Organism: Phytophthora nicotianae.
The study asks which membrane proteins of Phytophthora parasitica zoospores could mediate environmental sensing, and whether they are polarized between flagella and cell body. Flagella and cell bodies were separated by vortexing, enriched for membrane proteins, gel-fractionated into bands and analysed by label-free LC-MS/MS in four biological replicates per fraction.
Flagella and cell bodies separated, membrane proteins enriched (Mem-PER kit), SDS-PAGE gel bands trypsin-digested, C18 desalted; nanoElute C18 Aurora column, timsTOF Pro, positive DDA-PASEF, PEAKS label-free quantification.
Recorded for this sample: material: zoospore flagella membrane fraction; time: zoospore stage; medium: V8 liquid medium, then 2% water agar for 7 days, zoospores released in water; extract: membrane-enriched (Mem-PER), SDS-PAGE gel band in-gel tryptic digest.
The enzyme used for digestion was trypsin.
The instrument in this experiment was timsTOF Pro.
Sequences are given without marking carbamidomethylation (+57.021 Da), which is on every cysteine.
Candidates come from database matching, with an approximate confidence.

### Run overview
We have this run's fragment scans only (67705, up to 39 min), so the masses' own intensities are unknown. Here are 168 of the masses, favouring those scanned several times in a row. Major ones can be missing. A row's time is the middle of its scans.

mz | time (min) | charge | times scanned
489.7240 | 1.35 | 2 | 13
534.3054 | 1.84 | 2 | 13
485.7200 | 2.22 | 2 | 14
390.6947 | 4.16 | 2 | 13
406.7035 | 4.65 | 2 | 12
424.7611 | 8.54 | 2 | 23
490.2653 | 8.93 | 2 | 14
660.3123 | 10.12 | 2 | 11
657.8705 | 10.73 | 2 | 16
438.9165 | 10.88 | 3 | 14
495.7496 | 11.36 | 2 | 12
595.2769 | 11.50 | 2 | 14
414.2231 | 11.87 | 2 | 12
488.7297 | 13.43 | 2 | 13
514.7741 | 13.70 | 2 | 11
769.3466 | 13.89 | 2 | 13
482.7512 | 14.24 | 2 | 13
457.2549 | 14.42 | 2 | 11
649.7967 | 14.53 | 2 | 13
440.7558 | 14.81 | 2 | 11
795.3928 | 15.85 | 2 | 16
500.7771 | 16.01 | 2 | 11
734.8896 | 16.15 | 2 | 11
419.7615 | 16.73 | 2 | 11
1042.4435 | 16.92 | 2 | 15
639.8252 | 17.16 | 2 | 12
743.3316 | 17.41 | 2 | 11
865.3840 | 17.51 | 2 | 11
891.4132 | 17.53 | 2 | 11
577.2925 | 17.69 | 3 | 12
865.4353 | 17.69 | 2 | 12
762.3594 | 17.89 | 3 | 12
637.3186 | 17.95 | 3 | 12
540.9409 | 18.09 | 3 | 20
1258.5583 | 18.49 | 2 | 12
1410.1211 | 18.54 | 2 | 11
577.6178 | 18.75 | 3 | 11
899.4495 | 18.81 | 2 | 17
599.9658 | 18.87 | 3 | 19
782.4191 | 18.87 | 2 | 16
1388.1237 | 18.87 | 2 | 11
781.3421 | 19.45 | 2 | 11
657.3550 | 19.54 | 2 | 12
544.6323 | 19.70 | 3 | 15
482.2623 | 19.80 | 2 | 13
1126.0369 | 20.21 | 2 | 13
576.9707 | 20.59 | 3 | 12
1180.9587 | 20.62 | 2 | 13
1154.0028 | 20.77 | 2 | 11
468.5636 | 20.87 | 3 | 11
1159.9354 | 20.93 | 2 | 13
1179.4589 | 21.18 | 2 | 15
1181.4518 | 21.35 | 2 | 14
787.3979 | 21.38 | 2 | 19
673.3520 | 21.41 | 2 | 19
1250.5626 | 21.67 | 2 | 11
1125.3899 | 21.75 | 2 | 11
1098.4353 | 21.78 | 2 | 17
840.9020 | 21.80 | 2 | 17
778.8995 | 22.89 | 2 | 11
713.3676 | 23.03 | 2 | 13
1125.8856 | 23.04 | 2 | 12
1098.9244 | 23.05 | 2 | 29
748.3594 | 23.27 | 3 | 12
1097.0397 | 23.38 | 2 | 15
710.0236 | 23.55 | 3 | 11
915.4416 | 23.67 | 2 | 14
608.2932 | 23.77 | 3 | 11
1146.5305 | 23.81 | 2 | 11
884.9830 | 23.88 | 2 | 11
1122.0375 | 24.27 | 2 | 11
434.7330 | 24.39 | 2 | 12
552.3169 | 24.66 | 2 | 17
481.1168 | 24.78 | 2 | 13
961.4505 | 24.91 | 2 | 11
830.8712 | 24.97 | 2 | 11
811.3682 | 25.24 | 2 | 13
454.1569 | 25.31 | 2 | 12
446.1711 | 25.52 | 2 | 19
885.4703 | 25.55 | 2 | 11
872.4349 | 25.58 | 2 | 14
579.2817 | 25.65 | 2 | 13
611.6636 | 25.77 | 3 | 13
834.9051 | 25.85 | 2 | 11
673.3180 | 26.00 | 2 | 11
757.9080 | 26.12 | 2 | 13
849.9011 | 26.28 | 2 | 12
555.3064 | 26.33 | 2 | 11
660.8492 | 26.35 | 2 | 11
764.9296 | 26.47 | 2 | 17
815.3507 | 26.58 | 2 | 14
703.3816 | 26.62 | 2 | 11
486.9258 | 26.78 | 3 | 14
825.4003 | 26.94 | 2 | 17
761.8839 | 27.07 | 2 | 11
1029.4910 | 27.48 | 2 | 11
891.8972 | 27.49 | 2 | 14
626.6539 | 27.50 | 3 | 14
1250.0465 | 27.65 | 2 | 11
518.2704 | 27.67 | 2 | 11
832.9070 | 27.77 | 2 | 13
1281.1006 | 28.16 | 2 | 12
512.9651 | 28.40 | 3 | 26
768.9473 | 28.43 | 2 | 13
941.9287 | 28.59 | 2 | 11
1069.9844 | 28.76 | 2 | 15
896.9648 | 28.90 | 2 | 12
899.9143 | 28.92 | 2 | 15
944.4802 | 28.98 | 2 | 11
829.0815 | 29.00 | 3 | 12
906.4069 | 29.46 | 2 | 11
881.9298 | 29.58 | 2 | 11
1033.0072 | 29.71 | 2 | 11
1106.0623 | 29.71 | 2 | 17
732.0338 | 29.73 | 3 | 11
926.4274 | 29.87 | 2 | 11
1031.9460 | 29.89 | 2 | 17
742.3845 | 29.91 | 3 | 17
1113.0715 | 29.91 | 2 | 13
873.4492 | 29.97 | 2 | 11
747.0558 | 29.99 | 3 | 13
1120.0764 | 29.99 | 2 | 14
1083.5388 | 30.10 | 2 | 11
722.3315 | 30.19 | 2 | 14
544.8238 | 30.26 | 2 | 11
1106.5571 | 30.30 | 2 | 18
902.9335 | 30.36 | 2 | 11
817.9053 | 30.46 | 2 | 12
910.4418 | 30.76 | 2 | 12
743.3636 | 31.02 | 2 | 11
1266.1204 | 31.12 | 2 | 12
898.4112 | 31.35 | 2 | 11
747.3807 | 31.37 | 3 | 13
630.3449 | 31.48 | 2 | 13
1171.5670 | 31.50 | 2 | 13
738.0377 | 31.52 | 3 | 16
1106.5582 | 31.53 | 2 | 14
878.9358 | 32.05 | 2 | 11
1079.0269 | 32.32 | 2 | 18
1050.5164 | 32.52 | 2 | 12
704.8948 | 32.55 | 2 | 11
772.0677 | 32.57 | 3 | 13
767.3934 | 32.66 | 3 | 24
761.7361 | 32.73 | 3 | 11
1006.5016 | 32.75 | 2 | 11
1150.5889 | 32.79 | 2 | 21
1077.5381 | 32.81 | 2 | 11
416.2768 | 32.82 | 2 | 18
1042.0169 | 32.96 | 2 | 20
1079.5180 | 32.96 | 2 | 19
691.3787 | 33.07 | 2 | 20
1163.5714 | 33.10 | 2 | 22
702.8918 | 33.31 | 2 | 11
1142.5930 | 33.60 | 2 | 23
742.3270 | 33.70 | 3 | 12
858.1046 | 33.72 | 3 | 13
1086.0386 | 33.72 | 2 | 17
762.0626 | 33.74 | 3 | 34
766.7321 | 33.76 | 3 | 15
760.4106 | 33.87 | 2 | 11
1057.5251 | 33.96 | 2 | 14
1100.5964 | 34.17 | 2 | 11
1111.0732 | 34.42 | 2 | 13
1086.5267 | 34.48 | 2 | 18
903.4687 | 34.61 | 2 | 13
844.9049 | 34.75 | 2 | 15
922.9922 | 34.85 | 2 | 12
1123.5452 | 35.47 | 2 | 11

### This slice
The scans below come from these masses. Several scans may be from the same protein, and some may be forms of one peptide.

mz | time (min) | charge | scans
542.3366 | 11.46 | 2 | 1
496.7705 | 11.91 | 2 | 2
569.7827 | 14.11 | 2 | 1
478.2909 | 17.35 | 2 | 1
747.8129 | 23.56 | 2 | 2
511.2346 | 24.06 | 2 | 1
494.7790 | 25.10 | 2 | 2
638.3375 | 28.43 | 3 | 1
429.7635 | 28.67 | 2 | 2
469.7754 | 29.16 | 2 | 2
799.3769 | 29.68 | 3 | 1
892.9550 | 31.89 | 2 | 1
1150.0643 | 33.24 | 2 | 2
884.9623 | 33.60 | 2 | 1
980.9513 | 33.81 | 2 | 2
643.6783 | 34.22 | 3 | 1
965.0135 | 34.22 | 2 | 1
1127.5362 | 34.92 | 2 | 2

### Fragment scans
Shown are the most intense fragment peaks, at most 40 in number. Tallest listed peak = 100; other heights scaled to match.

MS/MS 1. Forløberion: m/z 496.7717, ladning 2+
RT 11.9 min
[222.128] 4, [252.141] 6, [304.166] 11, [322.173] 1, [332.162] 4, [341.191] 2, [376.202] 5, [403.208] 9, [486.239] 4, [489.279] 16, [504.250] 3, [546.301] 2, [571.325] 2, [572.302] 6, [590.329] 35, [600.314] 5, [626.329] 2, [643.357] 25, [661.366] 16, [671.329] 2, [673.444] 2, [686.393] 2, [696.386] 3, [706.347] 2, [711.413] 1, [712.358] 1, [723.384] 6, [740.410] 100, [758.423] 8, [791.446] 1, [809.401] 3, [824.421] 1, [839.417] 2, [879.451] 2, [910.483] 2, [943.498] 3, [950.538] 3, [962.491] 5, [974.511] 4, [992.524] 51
Peptide call: none found

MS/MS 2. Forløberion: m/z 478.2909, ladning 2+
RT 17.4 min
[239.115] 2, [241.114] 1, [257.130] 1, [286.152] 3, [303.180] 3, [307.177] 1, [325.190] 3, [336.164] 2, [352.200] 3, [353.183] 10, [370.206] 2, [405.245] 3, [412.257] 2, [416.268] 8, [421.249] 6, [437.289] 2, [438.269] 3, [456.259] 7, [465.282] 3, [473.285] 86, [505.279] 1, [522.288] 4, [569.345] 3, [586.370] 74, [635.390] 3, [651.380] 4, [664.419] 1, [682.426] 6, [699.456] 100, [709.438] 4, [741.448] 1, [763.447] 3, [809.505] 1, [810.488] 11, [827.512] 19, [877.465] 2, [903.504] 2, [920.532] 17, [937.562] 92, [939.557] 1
Peptide call: QQLIGLQR - very high
From: V-type proton ATPase subunit C (AM587_10008001, W2KDU1)
Fragment matches:
* 239.115 = b2-H2O
* 286.152 = y2-NH3
* 303.180 = y2
* 352.200 = b3-H2O
* 353.183 = b3-NH3
* 370.206 = b3
* 412.257 = QLIG internal
* 416.268 = y3
* 456.259 = y4-NH3
* 465.282 = b4-H2O
* 473.285 = y4
* 569.345 = y5-NH3
* 586.370 = y5
* 635.390 = b6-H2O
* 682.426 = y6-NH3
* 699.456 = y6
* 763.447 = b7-H2O
* 810.488 = y7-NH3
* 827.512 = y7

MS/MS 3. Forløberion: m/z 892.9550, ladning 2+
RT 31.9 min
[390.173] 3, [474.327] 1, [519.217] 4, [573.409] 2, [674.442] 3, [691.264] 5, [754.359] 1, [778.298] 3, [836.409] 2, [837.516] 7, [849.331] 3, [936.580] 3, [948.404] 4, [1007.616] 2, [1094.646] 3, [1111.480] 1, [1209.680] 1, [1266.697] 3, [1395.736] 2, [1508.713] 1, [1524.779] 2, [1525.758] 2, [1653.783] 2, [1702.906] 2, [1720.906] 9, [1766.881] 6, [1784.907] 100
Peptide call: LM(+15.99)EEGDSAVYTVTLLK - very high
From: V-type proton ATPase subunit C (AM587_10008001, W2KDU1)
Fragment matches:
* 390.173 = b3
* 474.327 = y4
* 519.217 = b4
* 674.442 = y6
* 691.264 = b6
* 778.298 = b7
* 836.409 = y15++
* 837.516 = y7
* 849.331 = b8
* 936.580 = y8
* 948.404 = b9
* 1007.616 = y9
* 1094.646 = y10
* 1111.480 = b10
* 1209.680 = y11
* 1266.697 = y12
* 1395.736 = y13
* 1524.779 = y14
* 1653.783 = y15-H2O
* 1784.907 = precursor

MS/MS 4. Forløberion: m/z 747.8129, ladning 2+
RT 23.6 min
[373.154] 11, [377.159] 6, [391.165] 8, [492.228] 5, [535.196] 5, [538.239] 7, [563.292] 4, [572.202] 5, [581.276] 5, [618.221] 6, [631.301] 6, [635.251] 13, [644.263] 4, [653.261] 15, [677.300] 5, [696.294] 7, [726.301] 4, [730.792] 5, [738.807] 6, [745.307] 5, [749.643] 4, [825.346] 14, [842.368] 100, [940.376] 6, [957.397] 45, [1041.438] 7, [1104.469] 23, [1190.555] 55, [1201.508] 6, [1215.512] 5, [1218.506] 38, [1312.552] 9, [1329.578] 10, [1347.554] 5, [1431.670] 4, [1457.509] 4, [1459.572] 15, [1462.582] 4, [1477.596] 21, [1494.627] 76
Peptide call: EFNFDPTSHASNE - very high
From: V-type proton ATPase subunit C (AM587_10008001, W2KDU1)
Fragment matches:
* 373.154 = y7++
* 391.165 = b3
* 538.239 = b4
* 635.251 = b5-H2O
* 644.263 = y6
* 653.261 = b5
* 738.807 = precursor-H2O++
* 745.307 = y7
* 825.346 = y8-NH3
* 842.368 = y8
* 940.376 = y9-NH3
* 957.397 = y9
* 1104.469 = y10
* 1215.512 = b11-H2O
* 1218.506 = y11
* 1347.554 = b12
* 1494.627 = precursor

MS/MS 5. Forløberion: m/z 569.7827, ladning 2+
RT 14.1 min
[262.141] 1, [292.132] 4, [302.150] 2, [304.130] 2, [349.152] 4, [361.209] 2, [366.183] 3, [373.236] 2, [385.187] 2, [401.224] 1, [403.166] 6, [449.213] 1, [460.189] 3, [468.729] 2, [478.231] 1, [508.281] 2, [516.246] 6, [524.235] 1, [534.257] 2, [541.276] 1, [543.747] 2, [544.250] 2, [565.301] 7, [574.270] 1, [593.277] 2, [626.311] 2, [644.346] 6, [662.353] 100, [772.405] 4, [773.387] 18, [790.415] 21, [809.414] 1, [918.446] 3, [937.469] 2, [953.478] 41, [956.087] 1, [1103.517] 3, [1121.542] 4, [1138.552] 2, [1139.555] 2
Peptide call: GQYQPGFVDK - very high
From: V-type proton ATPase subunit C (AM587_10008001, W2KDU1)
Fragment matches:
* 262.141 = y2
* 292.132 = QY internal
* 302.150 = PGF internal
* 349.152 = b3
* 361.209 = y3
* 460.189 = b4-NH3
* 468.729 = y8-NH3++
* 508.281 = y4
* 516.246 = PGFVD internal
* 541.276 = y9++
* 565.301 = y5
* 574.270 = b5
* 644.346 = y6-H2O
* 662.353 = y6
* 772.405 = y7-H2O
* 773.387 = y7-NH3
* 790.415 = y7
* 953.478 = y8
* 1138.552 = precursor
* 1139.555 = precursor isotope

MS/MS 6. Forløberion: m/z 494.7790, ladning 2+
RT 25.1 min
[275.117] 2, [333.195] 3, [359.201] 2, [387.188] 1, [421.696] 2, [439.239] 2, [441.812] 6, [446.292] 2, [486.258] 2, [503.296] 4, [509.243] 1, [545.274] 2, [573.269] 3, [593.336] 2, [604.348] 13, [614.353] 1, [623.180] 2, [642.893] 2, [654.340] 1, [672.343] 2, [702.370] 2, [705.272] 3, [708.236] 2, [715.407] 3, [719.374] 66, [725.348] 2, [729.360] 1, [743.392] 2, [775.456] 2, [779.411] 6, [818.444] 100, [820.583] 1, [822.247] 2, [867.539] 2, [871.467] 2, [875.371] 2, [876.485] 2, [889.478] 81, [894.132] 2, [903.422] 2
Peptide call: VAVDTGLWK - very high
From: UBC core domain-containing protein (L914_18488, W2K7X1)
Fragment matches:
* 333.195 = y2
* 387.188 = AVDT internal
* 486.258 = b5
* 503.296 = y4
* 604.348 = y5
* 719.374 = y6
* 818.444 = y7
* 871.467 = y8-H2O
* 889.478 = y8

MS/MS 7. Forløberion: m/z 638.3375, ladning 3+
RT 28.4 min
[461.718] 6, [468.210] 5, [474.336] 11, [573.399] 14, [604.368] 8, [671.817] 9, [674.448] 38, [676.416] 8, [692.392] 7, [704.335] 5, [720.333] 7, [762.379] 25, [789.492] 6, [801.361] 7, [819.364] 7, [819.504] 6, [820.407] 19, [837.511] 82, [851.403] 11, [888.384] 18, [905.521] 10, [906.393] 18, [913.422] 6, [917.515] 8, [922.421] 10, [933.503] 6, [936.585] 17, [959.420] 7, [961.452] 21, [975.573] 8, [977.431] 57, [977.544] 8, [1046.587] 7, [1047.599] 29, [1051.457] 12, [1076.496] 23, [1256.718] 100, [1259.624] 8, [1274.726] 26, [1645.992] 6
Compared with scan 3, the neutral mass is about 128.10 Da heavier. Shared peaks include scan 3's y4, y6, y7 and y8. Shifted by that mass: scan 3's b6 to 819.364 (b7 here), b7 to 906.393 (b8 here), b8 to 977.431 (b9 here), b9 to 1076.496 (b10 here).
Peptide call: KLM(+15.99)EEGDSAVYTVTLLK - very high
From: V-type proton ATPase subunit C (AM587_10008001, W2KDU1)
Fragment matches:
* 474.336 = y4
* 573.399 = y5
* 674.448 = y6
* 704.335 = b6
* 720.333 = b13++
* 801.361 = b7-H2O
* 819.364 = b7
* 819.504 = y7-H2O
* 837.511 = y7
* 888.384 = b8-H2O
* 906.393 = b8
* 936.585 = y8
* 959.420 = b9-H2O
* 977.431 = b9
* 1076.496 = b10

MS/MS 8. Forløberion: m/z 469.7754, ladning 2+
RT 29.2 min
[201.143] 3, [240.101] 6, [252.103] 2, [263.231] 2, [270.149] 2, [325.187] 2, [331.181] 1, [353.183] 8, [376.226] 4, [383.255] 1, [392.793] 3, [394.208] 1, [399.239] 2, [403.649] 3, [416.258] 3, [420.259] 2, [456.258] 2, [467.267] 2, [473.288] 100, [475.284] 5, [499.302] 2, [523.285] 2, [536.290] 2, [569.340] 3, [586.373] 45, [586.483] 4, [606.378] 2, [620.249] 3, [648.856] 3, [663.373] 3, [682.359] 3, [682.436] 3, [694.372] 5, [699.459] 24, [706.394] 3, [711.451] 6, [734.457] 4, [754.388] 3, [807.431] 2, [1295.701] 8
Relative to scan 2, this peptide measures about 17.03 Da lighter. Shared peaks include scan 2's y3, y4, y5 and y6. Shifted by that mass: scan 2's b3 to 353.183.
Peptide call: (-17.03)-QQLIGLQR - very high
From: V-type proton ATPase subunit C (AM587_10008001, W2KDU1)
Fragment matches:
* 240.101 = b2
* 325.187 = a3
* 353.183 = b3
* 399.239 = y3-NH3
* 416.258 = y3
* 456.258 = y4-NH3
* 473.288 = y4
* 523.285 = b5
* 569.340 = y5-NH3
* 586.373 = y5
* 682.436 = y6-NH3
* 699.459 = y6

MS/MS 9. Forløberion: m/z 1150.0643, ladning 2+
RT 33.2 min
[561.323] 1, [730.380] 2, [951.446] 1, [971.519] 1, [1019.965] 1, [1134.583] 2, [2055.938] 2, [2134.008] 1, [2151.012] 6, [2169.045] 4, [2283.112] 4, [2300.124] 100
Peptide call: none found

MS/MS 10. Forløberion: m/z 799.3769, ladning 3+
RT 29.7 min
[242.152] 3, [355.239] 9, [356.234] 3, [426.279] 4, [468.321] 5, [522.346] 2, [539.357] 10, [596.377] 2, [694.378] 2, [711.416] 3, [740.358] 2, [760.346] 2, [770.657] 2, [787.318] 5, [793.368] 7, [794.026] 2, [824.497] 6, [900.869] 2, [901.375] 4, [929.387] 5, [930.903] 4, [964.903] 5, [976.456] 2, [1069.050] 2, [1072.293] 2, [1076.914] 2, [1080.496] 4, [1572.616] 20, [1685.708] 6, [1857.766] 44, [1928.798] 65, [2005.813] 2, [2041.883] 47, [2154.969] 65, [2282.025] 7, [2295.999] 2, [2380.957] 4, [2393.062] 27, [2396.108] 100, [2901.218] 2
Peptide call: LQLLAGDIPNCYYDHGSSNMK - high
From: Elicitin (L914_09057, W2NDL2)
Fragment matches:
* 242.152 = b2
* 355.239 = b3
* 468.321 = b4
* 539.357 = b5
* 596.377 = b6
* 694.378 = b7-NH3
* 711.416 = b7
* 760.346 = y7
* 793.368 = precursor-H2O+++
* 824.497 = b8
* 900.869 = y15++
* 929.387 = y16++
* 964.903 = y17++
* 1572.616 = y13
* 1685.708 = y14
* 1857.766 = y16
* 1928.798 = y17
* 2041.883 = y18
* 2154.969 = y19
* 2396.108 = precursor

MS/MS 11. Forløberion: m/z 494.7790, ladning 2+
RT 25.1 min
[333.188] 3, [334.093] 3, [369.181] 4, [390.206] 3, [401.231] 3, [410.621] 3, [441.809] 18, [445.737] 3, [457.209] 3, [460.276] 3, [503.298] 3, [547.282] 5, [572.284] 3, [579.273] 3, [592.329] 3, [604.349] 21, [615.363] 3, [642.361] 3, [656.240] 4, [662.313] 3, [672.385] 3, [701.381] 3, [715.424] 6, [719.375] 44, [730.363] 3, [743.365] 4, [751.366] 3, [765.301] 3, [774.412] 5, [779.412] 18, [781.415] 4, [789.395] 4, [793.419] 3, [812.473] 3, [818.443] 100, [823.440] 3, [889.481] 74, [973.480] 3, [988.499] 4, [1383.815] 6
The same precursor as scan 6 and at about the same time. The peaks in common include that scan's y4, y5, y6, y7 and y8.
Peptide call: VAVDTGLWK - very high
From: UBC core domain-containing protein (L914_18488, W2K7X1)
Fragment matches:
* 503.298 = y4
* 604.349 = y5
* 719.375 = y6
* 818.443 = y7
* 889.481 = y8

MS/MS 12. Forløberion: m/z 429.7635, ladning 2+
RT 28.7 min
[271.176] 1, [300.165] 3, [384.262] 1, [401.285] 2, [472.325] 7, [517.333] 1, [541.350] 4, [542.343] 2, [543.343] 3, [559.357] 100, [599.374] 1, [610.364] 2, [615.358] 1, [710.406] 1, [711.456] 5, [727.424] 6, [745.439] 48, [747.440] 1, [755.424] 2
Peptide call: LWSALIR - very high
From: V-type proton ATPase subunit C (AM587_10008001, W2KDU1)
Fragment matches:
* 271.176 = y2-NH3
* 300.165 = b2
* 384.262 = y3-NH3
* 401.285 = y3
* 472.325 = y4
* 541.350 = y5-H2O
* 559.357 = y5
* 727.424 = y6-H2O
* 745.439 = y6

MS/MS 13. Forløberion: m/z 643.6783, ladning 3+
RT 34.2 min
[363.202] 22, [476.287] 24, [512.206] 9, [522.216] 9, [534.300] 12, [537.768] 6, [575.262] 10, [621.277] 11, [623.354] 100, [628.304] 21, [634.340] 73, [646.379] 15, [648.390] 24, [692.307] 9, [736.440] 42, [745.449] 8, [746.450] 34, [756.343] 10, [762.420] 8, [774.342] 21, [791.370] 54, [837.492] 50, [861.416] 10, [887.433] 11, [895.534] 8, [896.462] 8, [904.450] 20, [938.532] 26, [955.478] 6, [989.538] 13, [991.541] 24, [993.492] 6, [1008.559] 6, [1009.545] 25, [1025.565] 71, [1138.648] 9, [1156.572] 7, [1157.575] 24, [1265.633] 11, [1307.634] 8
Peptide call: VTNQANYISTTLFLSTR - very high
From: Elicitin (L914_09057, W2NDL2)
Fragment matches:
* 363.202 = y3
* 476.287 = y4
* 623.354 = y5
* 628.304 = b6
* 736.440 = y6
* 774.342 = b7-NH3
* 791.370 = b7
* 837.492 = y7
* 887.433 = b8-NH3
* 904.450 = b8
* 938.532 = y8
* 1025.565 = y9
* 1138.648 = y10

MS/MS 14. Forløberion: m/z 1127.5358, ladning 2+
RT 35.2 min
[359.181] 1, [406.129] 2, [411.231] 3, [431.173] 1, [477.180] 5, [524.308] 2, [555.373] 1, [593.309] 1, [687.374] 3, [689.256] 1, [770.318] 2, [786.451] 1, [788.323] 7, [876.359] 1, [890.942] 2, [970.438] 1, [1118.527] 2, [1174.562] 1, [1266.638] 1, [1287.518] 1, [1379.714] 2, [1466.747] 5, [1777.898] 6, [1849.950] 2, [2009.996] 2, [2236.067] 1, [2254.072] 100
Peptide call: SSACAPDVSITDYTVYIYTK - high
From: Elicitin (L914_09057, W2NDL2)
Fragment matches:
* 411.231 = y3
* 477.180 = b5
* 524.308 = y4
* 687.374 = y5
* 689.256 = b7
* 770.318 = b8-H2O
* 786.451 = y6
* 788.323 = b8
* 970.438 = b10-H2O
* 1118.527 = precursor-H2O++
* 1266.638 = y10
* 1379.714 = y11
* 1466.747 = y12
* 1777.898 = y15
* 2254.072 = precursor

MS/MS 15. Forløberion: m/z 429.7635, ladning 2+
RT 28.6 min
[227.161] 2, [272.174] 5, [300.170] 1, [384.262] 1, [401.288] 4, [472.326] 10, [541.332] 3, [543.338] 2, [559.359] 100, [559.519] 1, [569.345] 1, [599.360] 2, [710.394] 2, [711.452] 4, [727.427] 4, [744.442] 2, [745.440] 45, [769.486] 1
Same precursor as scan 12 and at about the same time. Recurring here: scan 12's b2, y3, y4, y5 and y6.
Peptide call: LWSALIR - very high
From: V-type proton ATPase subunit C (AM587_10008001, W2KDU1)
Fragment matches:
* 272.174 = a2
* 300.170 = b2
* 384.262 = y3-NH3
* 401.288 = y3
* 472.326 = y4
* 559.359 = y5
* 727.427 = y6-H2O
* 745.440 = y6

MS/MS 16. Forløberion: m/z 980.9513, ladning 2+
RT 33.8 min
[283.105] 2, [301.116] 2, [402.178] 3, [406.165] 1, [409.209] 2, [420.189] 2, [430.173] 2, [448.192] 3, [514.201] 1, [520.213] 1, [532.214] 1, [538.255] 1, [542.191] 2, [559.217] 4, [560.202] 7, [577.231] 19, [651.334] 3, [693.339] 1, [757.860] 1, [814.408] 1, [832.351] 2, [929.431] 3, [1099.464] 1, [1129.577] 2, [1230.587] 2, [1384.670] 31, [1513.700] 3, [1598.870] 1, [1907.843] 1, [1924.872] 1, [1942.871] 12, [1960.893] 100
Peptide call: EGNFEPGTTVDYIEDFK - very high
From: V-type proton ATPase subunit C (AM587_10008001, W2KDU1)
Fragment matches:
* 283.105 = b3-H2O
* 301.116 = b3
* 409.209 = y3
* 420.189 = a4
* 430.173 = b4-H2O
* 448.192 = b4
* 538.255 = y4
* 559.217 = b5-H2O
* 560.202 = b5-NH3
* 577.231 = b5
* 651.334 = y5
* 814.408 = y6
* 832.351 = b8
* 929.431 = y7
* 1230.587 = y10
* 1384.670 = y12
* 1513.700 = y13
* 1960.893 = precursor

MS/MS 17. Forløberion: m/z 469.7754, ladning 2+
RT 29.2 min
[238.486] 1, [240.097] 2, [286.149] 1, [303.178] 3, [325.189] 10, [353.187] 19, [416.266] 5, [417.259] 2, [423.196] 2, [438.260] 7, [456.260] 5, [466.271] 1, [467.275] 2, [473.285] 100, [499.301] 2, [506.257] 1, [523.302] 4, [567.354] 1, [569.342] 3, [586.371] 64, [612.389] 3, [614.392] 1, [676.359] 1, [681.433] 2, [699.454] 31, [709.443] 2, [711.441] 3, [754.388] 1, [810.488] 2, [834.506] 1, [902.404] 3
Same precursor as scan 8 and at about the same time. Recurring here: that scan's b2, b3, y3, y4, y5 and y6.
Peptide call: (-17.03)-QQLIGLQR - very high
From: V-type proton ATPase subunit C (AM587_10008001, W2KDU1)
Fragment matches:
* 240.097 = b2
* 286.149 = y2-NH3
* 303.178 = y2
* 325.189 = a3
* 353.187 = b3
* 416.266 = y3
* 456.260 = y4-NH3
* 466.271 = b4
* 473.285 = y4
* 506.257 = b5-NH3
* 569.342 = y5-NH3
* 586.371 = y5
* 699.454 = y6
* 810.488 = y7-NH3

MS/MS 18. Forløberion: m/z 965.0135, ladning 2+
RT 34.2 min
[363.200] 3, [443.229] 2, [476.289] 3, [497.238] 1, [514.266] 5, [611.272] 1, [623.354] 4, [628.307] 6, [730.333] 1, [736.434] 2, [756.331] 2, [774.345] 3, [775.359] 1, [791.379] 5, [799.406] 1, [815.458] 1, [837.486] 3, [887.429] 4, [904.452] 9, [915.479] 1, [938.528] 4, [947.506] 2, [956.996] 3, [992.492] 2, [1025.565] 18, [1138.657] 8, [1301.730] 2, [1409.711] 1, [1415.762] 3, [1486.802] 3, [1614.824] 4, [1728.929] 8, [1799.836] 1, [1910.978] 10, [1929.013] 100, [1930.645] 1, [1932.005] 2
Same neutral mass as scan 13, at another charge and at about the same time. The peaks in common include that scan's y3, y4, y5, y6, y7, y8, y9 and y10.
Peptide call: VTNQANYISTTLFLSTR - very high
From: Elicitin (L914_09057, W2NDL2)
Fragment matches:
* 363.200 = y3
* 443.229 = b4
* 476.289 = y4
* 497.238 = b5-NH3
* 514.266 = b5
* 611.272 = b6-NH3
* 623.354 = y5
* 628.307 = b6
* 736.434 = y6
* 774.345 = b7-NH3
* 791.379 = b7
* 799.406 = y14-NH3++
* 837.486 = y7
* 887.429 = b8-NH3
* 904.452 = b8
* 915.479 = y16++
* 938.528 = y8
* 1025.565 = y9
* 1138.657 = y10
* 1301.730 = y11
* 1415.762 = y12
* 1486.802 = y13
* 1614.824 = y14
* 1728.929 = y15
* 1929.013 = precursor

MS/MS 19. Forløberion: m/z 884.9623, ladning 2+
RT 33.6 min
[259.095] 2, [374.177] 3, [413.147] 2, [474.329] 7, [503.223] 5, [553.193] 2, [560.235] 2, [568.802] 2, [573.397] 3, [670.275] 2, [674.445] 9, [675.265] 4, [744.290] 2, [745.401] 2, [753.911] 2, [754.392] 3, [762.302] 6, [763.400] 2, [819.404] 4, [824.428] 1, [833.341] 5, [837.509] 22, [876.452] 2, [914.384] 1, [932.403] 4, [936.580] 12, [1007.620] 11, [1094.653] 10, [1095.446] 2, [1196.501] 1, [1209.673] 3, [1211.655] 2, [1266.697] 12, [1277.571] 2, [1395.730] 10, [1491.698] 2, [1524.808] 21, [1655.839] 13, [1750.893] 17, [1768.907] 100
Compared with scan 3, this peptide measures about 15.99 Da lighter. The peaks in common include scan 3's y7, y8, y9, y10, y11, y12, y13 and y14. Shifted by that mass: that scan's b4 to 503.223, b6 to 675.265, b7 to 762.302, b8 to 833.341, b9 to 932.403.
Peptide call: LMEEGDSAVYTVTLLK - very high
From: V-type proton ATPase subunit C (AM587_10008001, W2KDU1)
Fragment matches:
* 259.095 = EE internal
* 374.177 = b3
* 474.329 = y4
* 503.223 = b4
* 560.235 = b5
* 573.397 = y5
* 674.445 = y6
* 675.265 = b6
* 744.290 = b7-H2O
* 754.392 = y14-NH3++
* 762.302 = b7
* 819.404 = y15-H2O++
* 833.341 = b8
* 837.509 = y7
* 876.452 = precursor-NH3++
* 914.384 = b9-H2O
* 932.403 = b9
* 936.580 = y8
* 1007.620 = y9
* 1094.653 = y10
* 1095.446 = b10
* 1196.501 = b11
* 1209.673 = y11
* 1266.697 = y12
* 1277.571 = b12-H2O
* 1395.730 = y13
* 1491.698 = b14-H2O
* 1524.808 = y14
* 1655.839 = y15
* 1768.907 = precursor

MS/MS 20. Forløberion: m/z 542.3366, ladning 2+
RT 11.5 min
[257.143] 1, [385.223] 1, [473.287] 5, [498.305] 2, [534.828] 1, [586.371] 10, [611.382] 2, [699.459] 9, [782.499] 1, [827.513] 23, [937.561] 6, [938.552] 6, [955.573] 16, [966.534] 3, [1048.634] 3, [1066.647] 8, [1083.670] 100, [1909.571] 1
Compared with scan 2, this peptide measures about 128.09 Da heavier. Recurring here: that scan's y4, y5, y6 and y7. Moved by the same mass: that scan's b3 to 498.305 (b4 here).
Peptide call: KQQLIGLQR - very high
From: V-type proton ATPase subunit C (AM587_10008001, W2KDU1)
Fragment matches:
* 385.223 = b3
* 473.287 = y4
* 498.305 = b4
* 586.371 = y5
* 611.382 = b5
* 699.459 = y6
* 827.513 = y7
* 938.552 = y8-NH3
* 955.573 = y8
* 1083.670 = precursor

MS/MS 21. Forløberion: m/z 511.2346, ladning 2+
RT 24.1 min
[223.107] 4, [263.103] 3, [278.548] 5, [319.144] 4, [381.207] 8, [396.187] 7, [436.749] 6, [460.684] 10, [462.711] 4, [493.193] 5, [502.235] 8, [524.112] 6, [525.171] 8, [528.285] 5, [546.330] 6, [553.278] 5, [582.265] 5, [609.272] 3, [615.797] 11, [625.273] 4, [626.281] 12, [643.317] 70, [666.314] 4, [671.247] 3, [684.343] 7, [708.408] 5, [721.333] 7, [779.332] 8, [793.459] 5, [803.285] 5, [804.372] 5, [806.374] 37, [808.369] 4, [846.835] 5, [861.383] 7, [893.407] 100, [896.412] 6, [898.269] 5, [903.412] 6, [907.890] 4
Peptide call: GASYDFSFK - very high
From: UBC core domain-containing protein (L914_18488, W2K7X1)
Fragment matches:
* 263.103 = DF internal
* 381.207 = y3
* 502.235 = precursor-H2O++
* 528.285 = y4
* 626.281 = y5-NH3
* 643.317 = y5
* 806.374 = y6
* 893.407 = y7

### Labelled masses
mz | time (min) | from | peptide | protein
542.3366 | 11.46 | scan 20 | KQQLIGLQR | V-type proton ATPase subunit C (W2KDU1)
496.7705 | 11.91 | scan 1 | unknown | -
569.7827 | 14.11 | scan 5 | GQYQPGFVDK | V-type proton ATPase subunit C (W2KDU1)
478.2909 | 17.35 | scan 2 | QQLIGLQR | V-type proton ATPase subunit C (W2KDU1)
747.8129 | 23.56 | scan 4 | EFNFDPTSHASNE | V-type proton ATPase subunit C (W2KDU1)
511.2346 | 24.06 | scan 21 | GASYDFSFK | UBC core domain-containing protein (W2K7X1)
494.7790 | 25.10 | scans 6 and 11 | VAVDTGLWK | UBC core domain-containing protein (W2K7X1)
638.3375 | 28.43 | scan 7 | KLM(+15.99)EEGDSAVYTVTLLK | V-type proton ATPase subunit C (W2KDU1)
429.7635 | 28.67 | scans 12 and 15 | LWSALIR | V-type proton ATPase subunit C (W2KDU1)
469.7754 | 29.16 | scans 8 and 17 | (-17.03)-QQLIGLQR | V-type proton ATPase subunit C (W2KDU1)
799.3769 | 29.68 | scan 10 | LQLLAGDIPNCYYDHGSSNMK | Elicitin (W2NDL2)
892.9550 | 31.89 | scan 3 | LM(+15.99)EEGDSAVYTVTLLK | V-type proton ATPase subunit C (W2KDU1)
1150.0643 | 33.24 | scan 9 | unknown | -
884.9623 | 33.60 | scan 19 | LMEEGDSAVYTVTLLK | V-type proton ATPase subunit C (W2KDU1)
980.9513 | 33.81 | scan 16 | EGNFEPGTTVDYIEDFK | V-type proton ATPase subunit C (W2KDU1)
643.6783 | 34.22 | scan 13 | VTNQANYISTTLFLSTR | Elicitin (W2NDL2)
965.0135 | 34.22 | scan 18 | VTNQANYISTTLFLSTR | Elicitin (W2NDL2)
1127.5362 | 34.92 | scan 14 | SSACAPDVSITDYTVYIYTK | Elicitin (W2NDL2)

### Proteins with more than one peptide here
- Scans 2, 3, 4, 5, 7, 8, 12, 15, 16, 17, 19 and 20: 8 peptides of V-type proton ATPase subunit C (AM587_10008001, W2KDU1). These scans cover residues 145-153, 234-277, 289-301 and 314-320 of its 415 residues.
- Scans 6, 11 and 21: 2 peptides of UBC core domain-containing protein (L914_18488, W2K7X1). These scans cover residues 92-109 of its 210 residues.
- Scans 10, 13, 14 and 18: 3 peptides of Elicitin (L914_09057, W2NDL2). These scans cover residues 281-300, 309-329 and 341-357 of its 387 residues.